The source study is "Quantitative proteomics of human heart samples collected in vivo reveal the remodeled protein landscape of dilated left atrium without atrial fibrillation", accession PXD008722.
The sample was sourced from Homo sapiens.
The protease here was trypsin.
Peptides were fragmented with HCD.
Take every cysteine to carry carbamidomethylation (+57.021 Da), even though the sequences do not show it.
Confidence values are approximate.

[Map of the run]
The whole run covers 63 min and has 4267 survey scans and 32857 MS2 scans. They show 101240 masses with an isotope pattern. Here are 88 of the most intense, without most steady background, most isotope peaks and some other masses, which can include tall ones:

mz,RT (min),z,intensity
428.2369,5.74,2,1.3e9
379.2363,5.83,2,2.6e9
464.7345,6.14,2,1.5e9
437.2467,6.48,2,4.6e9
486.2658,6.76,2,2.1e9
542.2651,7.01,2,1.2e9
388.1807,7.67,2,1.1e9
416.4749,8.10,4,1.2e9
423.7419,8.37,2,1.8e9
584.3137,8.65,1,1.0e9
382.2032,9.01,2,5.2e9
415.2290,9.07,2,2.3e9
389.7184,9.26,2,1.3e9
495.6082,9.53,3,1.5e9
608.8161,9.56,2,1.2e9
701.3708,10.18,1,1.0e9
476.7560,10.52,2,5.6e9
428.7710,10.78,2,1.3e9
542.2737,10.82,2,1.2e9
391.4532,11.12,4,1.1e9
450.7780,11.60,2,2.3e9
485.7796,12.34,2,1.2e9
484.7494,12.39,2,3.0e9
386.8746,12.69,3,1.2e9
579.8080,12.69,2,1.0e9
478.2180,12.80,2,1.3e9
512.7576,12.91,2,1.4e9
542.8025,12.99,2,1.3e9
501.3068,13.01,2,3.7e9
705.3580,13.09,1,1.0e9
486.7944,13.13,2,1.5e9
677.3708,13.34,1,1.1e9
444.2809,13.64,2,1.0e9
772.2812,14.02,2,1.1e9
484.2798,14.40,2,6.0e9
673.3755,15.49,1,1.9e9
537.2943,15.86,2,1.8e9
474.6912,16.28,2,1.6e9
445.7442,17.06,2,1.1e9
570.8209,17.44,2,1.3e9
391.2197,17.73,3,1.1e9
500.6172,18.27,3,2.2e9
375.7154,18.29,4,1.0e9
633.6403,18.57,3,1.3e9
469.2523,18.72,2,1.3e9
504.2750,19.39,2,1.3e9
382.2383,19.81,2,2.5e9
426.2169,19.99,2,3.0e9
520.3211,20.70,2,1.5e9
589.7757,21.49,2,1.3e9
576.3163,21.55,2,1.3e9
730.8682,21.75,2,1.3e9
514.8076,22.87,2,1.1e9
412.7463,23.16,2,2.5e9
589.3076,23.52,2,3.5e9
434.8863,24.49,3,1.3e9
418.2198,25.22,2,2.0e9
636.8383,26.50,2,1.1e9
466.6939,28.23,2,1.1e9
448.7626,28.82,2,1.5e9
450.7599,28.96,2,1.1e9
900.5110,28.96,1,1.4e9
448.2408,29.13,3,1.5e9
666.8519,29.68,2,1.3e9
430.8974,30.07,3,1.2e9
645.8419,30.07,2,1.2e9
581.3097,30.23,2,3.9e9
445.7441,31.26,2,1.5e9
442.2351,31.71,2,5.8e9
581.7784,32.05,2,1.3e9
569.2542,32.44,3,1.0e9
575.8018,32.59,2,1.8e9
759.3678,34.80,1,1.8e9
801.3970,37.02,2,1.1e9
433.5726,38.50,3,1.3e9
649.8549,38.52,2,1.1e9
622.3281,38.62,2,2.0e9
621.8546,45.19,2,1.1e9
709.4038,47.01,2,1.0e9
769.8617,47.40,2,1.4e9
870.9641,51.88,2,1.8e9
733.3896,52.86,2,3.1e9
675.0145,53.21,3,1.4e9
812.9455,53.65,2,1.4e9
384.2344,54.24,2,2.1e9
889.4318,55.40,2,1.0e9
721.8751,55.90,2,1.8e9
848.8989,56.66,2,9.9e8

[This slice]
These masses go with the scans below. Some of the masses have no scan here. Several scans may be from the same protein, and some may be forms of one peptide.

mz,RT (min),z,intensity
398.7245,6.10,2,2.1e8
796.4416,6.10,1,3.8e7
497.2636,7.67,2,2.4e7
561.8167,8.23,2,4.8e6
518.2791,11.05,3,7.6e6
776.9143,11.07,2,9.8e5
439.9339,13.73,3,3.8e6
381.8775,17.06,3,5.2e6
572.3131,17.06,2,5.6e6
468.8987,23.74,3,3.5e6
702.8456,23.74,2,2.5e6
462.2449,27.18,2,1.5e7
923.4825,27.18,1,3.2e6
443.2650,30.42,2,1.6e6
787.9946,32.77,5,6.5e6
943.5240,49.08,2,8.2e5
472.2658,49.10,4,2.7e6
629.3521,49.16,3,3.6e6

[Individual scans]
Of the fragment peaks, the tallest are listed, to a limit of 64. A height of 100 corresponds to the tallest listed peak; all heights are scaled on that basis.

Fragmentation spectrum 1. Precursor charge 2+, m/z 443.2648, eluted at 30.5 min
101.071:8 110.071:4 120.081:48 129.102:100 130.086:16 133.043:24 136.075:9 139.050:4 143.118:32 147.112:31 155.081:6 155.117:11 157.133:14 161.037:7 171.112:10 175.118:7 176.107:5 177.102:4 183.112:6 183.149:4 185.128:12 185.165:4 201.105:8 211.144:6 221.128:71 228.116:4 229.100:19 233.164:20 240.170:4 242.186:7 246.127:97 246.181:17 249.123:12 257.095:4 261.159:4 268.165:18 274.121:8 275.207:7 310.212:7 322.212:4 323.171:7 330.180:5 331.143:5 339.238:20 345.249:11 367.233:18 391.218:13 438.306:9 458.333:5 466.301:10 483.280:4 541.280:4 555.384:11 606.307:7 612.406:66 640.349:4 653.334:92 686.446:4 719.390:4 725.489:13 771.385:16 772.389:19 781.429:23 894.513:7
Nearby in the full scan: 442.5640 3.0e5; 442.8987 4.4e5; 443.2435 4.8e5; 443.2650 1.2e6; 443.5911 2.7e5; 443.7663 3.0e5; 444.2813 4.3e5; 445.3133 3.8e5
Sequences that fit:
  CLGPLVVK (99%)
Identified fragments: 129.102 = y1-H2O; 246.127 = a2; 612.406 = y6; 147.112 = y1; 133.043 = a1; 268.165 = int. LGP; 367.233 = int. GPLV; 246.181 = y2; 130.086 = y1-NH3; 725.489 = y7; 555.384 = y5; 345.249 = y3; 274.121 = b2; 310.212 = int. PLV; 331.143 = b3; 458.333 = y4; 541.280 = b5; 640.349 = b6

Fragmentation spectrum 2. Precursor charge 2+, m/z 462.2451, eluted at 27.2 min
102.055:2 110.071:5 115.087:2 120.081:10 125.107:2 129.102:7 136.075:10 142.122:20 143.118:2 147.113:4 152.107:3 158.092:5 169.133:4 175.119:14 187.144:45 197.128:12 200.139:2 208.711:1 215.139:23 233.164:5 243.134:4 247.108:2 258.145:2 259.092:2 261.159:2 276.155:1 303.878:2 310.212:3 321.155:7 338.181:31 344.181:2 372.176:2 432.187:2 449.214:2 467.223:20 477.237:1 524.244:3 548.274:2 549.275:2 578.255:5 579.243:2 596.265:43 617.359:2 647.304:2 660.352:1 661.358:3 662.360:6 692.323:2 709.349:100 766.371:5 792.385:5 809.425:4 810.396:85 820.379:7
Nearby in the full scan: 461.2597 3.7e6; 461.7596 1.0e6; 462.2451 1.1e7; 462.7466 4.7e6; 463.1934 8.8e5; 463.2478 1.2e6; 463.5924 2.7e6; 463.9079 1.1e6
Sequences that fit:
  ITLEEYR (99%)
Identified fragments: 709.349 = y5; 810.396 = y6; 187.144 = a2; 596.265 = y4; 338.181 = y2; 215.139 = b2; 467.223 = y3; 175.119 = y1; 197.128 = b2-H2O; 136.075 = Y immonium; 321.155 = y2-NH3; 578.255 = y4-H2O; 792.385 = y6-H2O; 158.092 = y1-NH3; 243.134 = int. LE; 310.212 = b3-H2O; 259.092 = int. EE; 692.323 = y5-NH3; 372.176 = int. LEE; 579.243 = y4-NH3; 102.055 = E immonium; 344.181 = int. TLE; 449.214 = y3-H2O

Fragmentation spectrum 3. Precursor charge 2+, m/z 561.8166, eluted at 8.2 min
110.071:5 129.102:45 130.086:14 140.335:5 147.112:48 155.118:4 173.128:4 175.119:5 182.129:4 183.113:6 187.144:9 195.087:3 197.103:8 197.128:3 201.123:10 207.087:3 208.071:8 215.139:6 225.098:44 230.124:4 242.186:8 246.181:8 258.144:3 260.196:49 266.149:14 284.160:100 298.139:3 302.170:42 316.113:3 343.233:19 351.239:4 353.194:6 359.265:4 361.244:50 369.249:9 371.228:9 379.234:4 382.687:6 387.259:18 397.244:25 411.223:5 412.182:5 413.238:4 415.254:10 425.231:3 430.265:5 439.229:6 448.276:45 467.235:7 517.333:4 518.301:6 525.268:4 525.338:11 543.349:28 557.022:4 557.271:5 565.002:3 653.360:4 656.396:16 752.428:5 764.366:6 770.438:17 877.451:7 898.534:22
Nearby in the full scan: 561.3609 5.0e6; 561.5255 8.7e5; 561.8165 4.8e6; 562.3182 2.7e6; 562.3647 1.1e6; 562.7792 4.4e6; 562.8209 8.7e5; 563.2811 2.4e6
Sequences that fit:
  SHKNPAEIVK (99%)
Identified fragments: 147.112 = y1; 129.102 = y1-H2O; 225.098 = b2; 898.534 = y8; 770.438 = y7; 656.396 = y6; 130.086 = y1-NH3; 197.103 = a2; 246.181 = y2; 467.235 = b4; 877.451 = b8; 764.366 = b7; 382.687 = b7^2+; 439.229 = b8^2+; 518.301 = y9^2+; 353.194 = b3; 412.182 = int. NPAE; 110.071 = H immonium; 411.223 = int. PAEI; 752.428 = y7-H2O; 359.265 = y3; 413.238 = int. AEIV; 298.139 = int. PAE; 207.087 = b2-H2O

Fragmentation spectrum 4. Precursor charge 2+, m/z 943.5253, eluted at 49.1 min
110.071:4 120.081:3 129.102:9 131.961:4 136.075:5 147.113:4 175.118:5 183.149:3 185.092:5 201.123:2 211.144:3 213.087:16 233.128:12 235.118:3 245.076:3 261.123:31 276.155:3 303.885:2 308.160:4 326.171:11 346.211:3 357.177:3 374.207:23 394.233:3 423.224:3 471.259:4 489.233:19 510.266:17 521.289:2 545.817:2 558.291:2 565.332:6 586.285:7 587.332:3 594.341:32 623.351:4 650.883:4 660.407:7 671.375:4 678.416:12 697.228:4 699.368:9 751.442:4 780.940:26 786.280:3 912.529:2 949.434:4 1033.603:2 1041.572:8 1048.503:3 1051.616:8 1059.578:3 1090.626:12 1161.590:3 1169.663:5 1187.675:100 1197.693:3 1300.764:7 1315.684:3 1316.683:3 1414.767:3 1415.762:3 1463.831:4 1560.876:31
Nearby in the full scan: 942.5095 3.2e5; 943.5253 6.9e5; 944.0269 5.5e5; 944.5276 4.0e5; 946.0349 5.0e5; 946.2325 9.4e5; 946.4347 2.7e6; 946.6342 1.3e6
Sequences that fit:
  DPIPYLPPLEKLPHEK (99%)
Identified fragments: 1187.675 = y10; 594.341 = y10^2+; 261.123 = int. PY; 1560.876 = y13; 780.940 = y13^2+; 374.207 = int. IPY; 510.266 = y4; 213.087 = b2; 678.416 = int. PPLEKL; 233.128 = int. PY-CO; 1090.626 = y9; 326.171 = b3; 699.368 = b6; 129.102 = y1-H2O; 586.285 = b5; 1300.764 = y11; 565.332 = int. PPLEK; 1169.663 = y10-H2O; 136.075 = Y immonium; 185.092 = a2; 471.259 = int. PIPY; 650.883 = y11^2+; 110.071 = H immonium; 671.375 = a6; 623.351 = y5; 1463.831 = y12; 147.113 = y1; 751.442 = y6; 308.160 = b3-H2O; 211.144 = int. PI; 423.224 = b4; 183.149 = int. PI-CO; 276.155 = y2; 235.118 = int. PH; 558.291 = a5; 545.817 = y9^2+

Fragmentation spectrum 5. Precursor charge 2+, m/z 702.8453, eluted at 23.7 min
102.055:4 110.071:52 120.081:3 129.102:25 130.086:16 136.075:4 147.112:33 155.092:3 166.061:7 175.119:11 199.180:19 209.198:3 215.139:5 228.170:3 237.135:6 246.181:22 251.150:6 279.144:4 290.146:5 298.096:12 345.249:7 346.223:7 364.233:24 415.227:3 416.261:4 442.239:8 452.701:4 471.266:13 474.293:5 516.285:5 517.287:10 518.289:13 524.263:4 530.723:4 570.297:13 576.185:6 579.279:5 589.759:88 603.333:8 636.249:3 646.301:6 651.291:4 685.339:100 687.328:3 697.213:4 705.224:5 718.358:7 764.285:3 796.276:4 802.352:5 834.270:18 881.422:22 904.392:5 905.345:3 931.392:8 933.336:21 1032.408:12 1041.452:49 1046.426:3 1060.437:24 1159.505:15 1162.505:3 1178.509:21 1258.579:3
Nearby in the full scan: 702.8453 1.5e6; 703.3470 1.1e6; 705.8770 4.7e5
Sequences that fit:
  LIHCYDEEVVK (99%)
Identified fragments: 589.759 = y9^2+; 110.071 = H immonium; 1041.452 = y8; 147.112 = y1; 129.102 = y1-H2O; 1060.437 = b8; 364.233 = b3; 246.181 = y2; 881.422 = y7; 1178.509 = y9; 199.180 = a2; 130.086 = y1-NH3; 1159.505 = b9; 298.096 = int. HC; 931.392 = b7; 603.333 = y5; 345.249 = y3; 346.223 = b3-H2O; 718.358 = y6; 576.185 = int. HCYD; 646.301 = y10^2+; 251.150 = int. IH; 474.293 = y4; 802.352 = b6; 524.263 = b4; 136.075 = Y immonium; 530.723 = b8^2+; 102.055 = E immonium; 687.328 = b5; 228.170 = y2-H2O; 1258.579 = b10

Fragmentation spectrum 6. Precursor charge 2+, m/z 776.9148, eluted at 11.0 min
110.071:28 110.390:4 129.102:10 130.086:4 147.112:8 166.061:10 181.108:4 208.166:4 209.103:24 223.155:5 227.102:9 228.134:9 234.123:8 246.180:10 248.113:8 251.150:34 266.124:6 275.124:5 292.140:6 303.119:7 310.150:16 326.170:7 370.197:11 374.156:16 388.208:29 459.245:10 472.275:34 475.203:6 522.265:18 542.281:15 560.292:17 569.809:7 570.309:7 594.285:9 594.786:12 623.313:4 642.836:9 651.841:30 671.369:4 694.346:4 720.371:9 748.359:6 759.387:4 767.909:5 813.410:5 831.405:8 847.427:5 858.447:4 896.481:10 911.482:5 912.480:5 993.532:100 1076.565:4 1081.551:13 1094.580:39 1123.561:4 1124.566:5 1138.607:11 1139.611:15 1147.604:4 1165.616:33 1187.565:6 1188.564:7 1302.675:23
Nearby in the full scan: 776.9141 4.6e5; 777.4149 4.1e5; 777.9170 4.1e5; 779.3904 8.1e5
Sequences that fit:
  IHHATPPQAQPEVK (99%)
Identified fragments: 993.532 = y9; 1094.580 = y10; 472.275 = y4; 251.150 = b2; 1165.616 = y11; 651.841 = y12^2+; 388.208 = b3; 110.071 = H immonium; 209.103 = int. HA; 1302.675 = y12; 522.265 = int. PPQAQ; 560.292 = b5; 310.150 = int. HAT; 542.281 = b5-H2O; 1081.551 = b10; 370.197 = b3-H2O; 129.102 = y1-H2O; 896.481 = y8; 246.180 = y2; 459.245 = b4; 720.371 = y13^2+; 227.102 = int. PE; 642.836 = y12-H2O^2+; 147.112 = y1; 326.170 = int. PEV; 292.140 = int. HAT-H2O; 275.124 = int. HH; 767.909 = p-H2O^2+; 223.155 = a2; 671.369 = y6; 1076.565 = y10-H2O; 130.086 = y1-NH3; 1147.604 = y11-H2O; 181.108 = int. HA-CO

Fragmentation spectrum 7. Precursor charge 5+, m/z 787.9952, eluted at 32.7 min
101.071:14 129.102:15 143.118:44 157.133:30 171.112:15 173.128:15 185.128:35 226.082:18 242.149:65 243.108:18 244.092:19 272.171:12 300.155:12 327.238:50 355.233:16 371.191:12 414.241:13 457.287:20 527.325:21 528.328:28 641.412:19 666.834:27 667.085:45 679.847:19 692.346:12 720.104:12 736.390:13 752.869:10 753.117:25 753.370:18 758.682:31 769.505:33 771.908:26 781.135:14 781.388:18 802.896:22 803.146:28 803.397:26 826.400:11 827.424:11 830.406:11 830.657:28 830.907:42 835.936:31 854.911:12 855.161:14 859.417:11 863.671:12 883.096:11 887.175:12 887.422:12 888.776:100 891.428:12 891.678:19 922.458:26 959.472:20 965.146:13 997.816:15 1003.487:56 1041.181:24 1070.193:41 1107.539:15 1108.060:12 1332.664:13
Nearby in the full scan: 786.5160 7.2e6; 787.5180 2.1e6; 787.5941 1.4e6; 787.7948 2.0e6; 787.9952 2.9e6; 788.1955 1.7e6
Sequences that fit:
  LAGIENQSLDQTPQSHSSEQIQAIKEEEEEKGKPR with an M+2 precursor (90%)
Identified fragments: 888.776 = y23^3+; 242.149 = b3; 1003.487 = y26^3+; 327.238 = a4; 1070.193 = y28^3+; 185.128 = b2; 835.936 = y14^2+; 157.133 = a2; 771.908 = y13^2+; 922.458 = y24^3+; 1041.181 = y27^3+; 457.287 = y4; 679.847 = y11^2+; 355.233 = b4; 101.071 = Q immonium; 965.146 = y25^3+; 736.390 = y12^2+; 1332.664 = y23^2+; 371.191 = int. EQI; 1108.060 = y19^2+; 272.171 = y2; 300.155 = int. GIE; 827.424 = y14-NH3^2+

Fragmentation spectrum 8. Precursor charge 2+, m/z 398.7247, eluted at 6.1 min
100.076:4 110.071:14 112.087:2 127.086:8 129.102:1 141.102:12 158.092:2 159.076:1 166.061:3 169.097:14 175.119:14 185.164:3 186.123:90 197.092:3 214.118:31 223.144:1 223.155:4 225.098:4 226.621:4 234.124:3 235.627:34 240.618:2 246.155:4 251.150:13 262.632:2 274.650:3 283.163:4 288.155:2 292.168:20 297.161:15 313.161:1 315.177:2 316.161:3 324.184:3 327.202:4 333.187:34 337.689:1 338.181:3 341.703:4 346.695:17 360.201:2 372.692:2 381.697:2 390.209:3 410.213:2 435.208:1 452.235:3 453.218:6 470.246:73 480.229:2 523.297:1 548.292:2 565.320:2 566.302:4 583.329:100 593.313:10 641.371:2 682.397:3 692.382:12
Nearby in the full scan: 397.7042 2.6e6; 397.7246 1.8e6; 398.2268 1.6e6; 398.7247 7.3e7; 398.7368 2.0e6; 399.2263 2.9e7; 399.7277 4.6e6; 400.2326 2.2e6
Sequences that fit:
  NVLHSAR (99%)
Identified fragments: 583.329 = y5; 186.123 = a2; 470.246 = y4; 333.187 = y3; 235.627 = y4^2+; 214.118 = b2; 292.168 = y5^2+; 110.071 = H immonium; 175.119 = y1; 251.150 = int. LH; 453.218 = y4-NH3; 225.098 = int. HS; 327.202 = b3; 566.302 = y5-NH3; 226.621 = y4-H2O^2+; 283.163 = y5-H2O^2+; 341.703 = y6^2+; 223.155 = int. LH-CO; 246.155 = y2; 452.235 = y4-H2O; 316.161 = y3-NH3; 682.397 = y6; 338.181 = int. LHS; 197.092 = b2-NH3; 390.209 = p-NH3^2+; 565.320 = y5-H2O; 315.177 = y3-H2O; 158.092 = y1-NH3; 112.087 = R-NH3 immonium; 159.076 = int. SA

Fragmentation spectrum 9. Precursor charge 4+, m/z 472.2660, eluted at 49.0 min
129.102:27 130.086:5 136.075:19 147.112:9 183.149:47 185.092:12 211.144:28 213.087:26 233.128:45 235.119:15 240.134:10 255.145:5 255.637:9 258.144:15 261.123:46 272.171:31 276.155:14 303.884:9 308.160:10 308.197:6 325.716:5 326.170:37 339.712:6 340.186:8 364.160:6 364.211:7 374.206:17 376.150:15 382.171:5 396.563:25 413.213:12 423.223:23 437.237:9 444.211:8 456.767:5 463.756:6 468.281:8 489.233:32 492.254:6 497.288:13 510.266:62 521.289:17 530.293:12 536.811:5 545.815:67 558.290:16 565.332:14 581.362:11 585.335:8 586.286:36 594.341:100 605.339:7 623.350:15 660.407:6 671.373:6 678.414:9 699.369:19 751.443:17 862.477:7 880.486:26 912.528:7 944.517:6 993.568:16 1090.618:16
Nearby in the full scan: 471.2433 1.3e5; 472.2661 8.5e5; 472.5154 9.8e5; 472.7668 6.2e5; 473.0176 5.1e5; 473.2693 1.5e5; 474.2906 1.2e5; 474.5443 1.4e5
Same neutral mass as scan 4, at another charge and at about the same time. Shared peaks include that scan's y1, y2, y4, y5, y6, y9, y9^2+ and y10^2+.
Sequences that fit:
  DPIPYLPPLEKLPHEK (98%)
Identified fragments: 594.341 = y10^2+; 545.815 = y9^2+; 510.266 = y4; 183.149 = int. PI-CO; 261.123 = int. PY; 233.128 = int. PY-CO; 326.170 = b3; 586.286 = b5; 211.144 = int. PI; 129.102 = y1-H2O; 880.486 = y7; 213.087 = b2; 396.563 = y10^3+; 423.223 = b4; 699.369 = b6; 136.075 = Y immonium; 374.206 = int. IPY; 751.443 = y6; 993.568 = y8; 1090.618 = y9; 558.290 = a5; 258.144 = y2-H2O; 235.119 = int. PH; 623.350 = y5; 565.332 = int. PPLEK; 276.155 = y2; 497.288 = y8^2+; 413.213 = y3; 185.092 = a2; 581.362 = int. PLEKL; 308.160 = b3-H2O; 255.637 = y4^2+; 147.112 = y1; 678.414 = int. PPLEKL; 437.237 = int. PPLE; 585.335 = y10-H2O^2+; 340.186 = int. PLE; 468.281 = int. PLEK; 605.339 = y5-H2O; 364.211 = y9^3+; 862.477 = y7-H2O; 492.254 = y4-H2O; 671.373 = a6; 364.160 = int. PHE; 308.197 = int. PIP; 130.086 = y1-NH3; 536.811 = y9-H2O^2+

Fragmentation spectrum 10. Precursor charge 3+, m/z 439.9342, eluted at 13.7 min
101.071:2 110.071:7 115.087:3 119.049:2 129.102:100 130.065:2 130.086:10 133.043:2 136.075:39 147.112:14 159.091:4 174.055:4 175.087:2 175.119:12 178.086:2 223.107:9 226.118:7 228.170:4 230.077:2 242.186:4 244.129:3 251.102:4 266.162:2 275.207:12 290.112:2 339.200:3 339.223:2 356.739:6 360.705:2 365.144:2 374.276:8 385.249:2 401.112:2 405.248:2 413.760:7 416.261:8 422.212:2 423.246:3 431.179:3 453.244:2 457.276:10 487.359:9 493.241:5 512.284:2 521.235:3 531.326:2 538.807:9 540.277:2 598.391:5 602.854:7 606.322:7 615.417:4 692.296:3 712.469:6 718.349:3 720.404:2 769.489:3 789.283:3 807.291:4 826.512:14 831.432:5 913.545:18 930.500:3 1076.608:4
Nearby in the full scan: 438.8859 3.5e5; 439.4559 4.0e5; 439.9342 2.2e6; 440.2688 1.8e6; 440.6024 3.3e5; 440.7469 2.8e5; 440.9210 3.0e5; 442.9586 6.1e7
Sequences that fit:
  IKYSGGPQIVKK (99%)
Identified fragments: 129.102 = y1-H2O; 136.075 = Y immonium; 913.545 = y9; 147.112 = y1; 826.512 = y8; 275.207 = y2; 130.086 = y1-NH3; 457.276 = y9^2+; 487.359 = y4; 223.107 = int. YS-CO; 538.807 = y10^2+; 374.276 = y3; 226.118 = int. PQ; 602.854 = y11^2+; 606.322 = b6; 413.760 = y8^2+; 356.739 = y6^2+; 712.469 = y6; 598.391 = y5-NH3; 831.432 = b8; 242.186 = b2; 251.102 = int. YS; 228.170 = int. VK; 1076.608 = y10; 615.417 = y5; 769.489 = y7; 339.200 = int. PQI; 405.248 = b3; 385.249 = y7^2+; 101.071 = Q immonium; 365.144 = int. YSGG

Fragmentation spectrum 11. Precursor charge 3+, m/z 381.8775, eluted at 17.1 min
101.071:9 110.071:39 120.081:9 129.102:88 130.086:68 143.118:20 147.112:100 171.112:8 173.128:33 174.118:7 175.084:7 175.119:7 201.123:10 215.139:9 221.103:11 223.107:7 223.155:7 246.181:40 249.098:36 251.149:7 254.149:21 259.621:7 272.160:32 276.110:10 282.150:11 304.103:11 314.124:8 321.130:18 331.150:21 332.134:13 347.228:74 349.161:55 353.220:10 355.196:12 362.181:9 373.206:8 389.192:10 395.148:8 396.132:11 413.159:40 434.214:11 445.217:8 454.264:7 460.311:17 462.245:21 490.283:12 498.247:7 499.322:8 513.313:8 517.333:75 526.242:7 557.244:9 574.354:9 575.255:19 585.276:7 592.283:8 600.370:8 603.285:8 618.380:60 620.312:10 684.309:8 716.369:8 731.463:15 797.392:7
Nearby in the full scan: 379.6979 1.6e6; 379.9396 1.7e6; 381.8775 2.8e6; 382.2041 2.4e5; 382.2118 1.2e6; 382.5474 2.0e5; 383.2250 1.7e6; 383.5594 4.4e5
Sequences that fit:
  M[Oxidation]QHITGLTVK (99%)
Identified fragments: 147.112 = y1; 129.102 = y1-H2O; 517.333 = y5; 347.228 = y3; 130.086 = y1-NH3; 618.380 = y6; 349.161 = b3-CH4SO; 413.159 = b3; 246.181 = y2; 110.071 = H immonium; 173.128 = int. TV-CO; 272.160 = int. ITG; 254.149 = int. ITG-H2O; 462.245 = b4-CH4SO; 143.118 = int. GL-CO; 460.311 = y4; 731.463 = y7; 490.283 = y9-NH3^2+; 396.132 = b3-NH3; 201.123 = int. TV; 620.312 = b6-CH4SO; 101.071 = Q immonium; 215.139 = int. IT; 499.322 = y5-H2O; 684.309 = b6; 373.206 = int. TGLT; 600.370 = y6-H2O; 171.112 = int. GL; 395.148 = b3-H2O; 526.242 = b4; 174.118 = y3^2+; 797.392 = b7; 498.247 = a4; 251.149 = int. HI; 223.155 = int. HI-CO

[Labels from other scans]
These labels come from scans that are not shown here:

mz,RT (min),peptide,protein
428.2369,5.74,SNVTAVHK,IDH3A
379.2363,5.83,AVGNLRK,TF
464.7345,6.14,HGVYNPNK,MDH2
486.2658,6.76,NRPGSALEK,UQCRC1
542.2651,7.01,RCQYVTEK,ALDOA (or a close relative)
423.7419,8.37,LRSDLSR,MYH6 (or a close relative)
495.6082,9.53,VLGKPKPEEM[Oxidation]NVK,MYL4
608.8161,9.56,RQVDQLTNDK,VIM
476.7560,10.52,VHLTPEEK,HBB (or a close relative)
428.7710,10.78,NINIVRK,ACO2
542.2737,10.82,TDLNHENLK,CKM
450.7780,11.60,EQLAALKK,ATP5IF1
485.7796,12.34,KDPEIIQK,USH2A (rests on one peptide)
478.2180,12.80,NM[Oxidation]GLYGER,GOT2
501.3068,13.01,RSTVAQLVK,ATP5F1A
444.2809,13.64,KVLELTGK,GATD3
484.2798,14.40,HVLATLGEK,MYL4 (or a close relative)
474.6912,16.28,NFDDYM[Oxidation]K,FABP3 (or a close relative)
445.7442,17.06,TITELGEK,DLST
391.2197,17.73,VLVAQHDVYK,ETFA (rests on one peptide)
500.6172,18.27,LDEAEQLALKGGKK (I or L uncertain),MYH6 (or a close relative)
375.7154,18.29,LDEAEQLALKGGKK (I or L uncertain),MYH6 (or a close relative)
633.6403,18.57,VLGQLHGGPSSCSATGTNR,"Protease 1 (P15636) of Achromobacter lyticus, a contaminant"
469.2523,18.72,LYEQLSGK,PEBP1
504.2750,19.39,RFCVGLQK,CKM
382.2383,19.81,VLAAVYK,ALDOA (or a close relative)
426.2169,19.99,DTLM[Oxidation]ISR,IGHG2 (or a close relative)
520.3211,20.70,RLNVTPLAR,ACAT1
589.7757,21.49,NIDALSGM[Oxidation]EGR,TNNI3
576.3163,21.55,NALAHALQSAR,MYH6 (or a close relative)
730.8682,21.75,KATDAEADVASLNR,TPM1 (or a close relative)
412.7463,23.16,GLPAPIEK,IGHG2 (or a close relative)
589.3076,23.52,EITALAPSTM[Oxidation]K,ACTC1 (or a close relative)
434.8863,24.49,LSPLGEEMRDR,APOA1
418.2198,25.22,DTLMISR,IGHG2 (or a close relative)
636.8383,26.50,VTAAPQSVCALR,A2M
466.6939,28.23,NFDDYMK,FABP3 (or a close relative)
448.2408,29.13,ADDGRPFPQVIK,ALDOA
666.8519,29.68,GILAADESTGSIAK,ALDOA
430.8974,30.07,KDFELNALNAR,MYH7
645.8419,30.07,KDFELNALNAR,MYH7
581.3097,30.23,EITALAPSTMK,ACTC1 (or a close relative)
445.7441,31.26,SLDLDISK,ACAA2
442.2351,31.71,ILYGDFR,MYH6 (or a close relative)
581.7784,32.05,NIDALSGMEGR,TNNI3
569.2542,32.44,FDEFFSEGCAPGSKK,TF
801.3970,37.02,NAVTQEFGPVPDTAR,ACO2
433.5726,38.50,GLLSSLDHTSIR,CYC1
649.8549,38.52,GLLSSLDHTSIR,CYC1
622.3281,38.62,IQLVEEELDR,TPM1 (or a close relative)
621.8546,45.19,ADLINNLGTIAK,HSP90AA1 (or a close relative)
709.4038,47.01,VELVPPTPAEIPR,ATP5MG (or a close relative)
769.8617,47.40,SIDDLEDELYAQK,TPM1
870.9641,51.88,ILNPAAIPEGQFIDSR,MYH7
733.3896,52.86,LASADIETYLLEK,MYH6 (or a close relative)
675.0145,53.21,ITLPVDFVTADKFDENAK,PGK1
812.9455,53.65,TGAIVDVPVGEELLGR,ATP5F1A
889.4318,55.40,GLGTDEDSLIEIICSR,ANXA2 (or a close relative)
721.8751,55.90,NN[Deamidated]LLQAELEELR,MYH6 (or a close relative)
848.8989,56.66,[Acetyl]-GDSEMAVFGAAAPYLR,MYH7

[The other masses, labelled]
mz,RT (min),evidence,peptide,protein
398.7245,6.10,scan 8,NVLHSAR,FH
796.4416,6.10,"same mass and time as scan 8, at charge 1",NVLHSAR,FH
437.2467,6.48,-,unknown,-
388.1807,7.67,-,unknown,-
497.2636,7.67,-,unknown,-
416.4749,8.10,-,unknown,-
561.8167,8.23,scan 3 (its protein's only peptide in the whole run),SHKNPAEIVK,CAB39L (rests on one peptide)
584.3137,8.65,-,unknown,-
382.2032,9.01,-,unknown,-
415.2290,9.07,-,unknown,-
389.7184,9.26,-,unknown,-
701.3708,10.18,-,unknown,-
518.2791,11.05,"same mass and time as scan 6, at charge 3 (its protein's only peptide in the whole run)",IHHATPPQAQPEVK,CCDC92 (rests on one peptide)
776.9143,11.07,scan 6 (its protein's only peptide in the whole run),IHHATPPQAQPEVK,CCDC92 (rests on one peptide)
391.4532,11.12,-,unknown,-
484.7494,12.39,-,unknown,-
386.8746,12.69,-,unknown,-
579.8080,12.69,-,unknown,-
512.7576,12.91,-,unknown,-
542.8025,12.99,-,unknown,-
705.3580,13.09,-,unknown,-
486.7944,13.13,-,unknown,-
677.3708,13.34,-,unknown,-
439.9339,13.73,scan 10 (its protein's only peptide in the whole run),IKYSGGPQIVKK,PPP2R5D (rests on one peptide)
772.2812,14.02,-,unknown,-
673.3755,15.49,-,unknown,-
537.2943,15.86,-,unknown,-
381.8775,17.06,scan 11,M[Oxidation]QHITGLTVK,P4HA2
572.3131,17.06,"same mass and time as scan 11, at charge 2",M[Oxidation]QHITGLTVK,P4HA2
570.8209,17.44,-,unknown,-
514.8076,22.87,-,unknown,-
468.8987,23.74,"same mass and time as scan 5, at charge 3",LIHCYDEEVVK,MAPK8IP3
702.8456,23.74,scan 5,LIHCYDEEVVK,MAPK8IP3
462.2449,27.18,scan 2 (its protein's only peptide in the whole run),ITLEEYR,TESC (rests on one peptide)
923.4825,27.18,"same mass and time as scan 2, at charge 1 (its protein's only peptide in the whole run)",ITLEEYR,TESC (rests on one peptide)
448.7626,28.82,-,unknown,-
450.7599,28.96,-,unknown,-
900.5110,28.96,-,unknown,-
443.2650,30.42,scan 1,CLGPLVVK,CAND2
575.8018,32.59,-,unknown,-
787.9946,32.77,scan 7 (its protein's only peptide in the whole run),LAGIENQSLDQTPQSHSSEQIQAIKEEEEEKGKPR with an M+2 precursor,PDE3A (rests on one peptide)
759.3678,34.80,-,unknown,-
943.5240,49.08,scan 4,DPIPYLPPLEKLPHEK,SNRNP70
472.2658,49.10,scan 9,DPIPYLPPLEKLPHEK,SNRNP70
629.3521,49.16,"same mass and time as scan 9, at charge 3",DPIPYLPPLEKLPHEK,SNRNP70
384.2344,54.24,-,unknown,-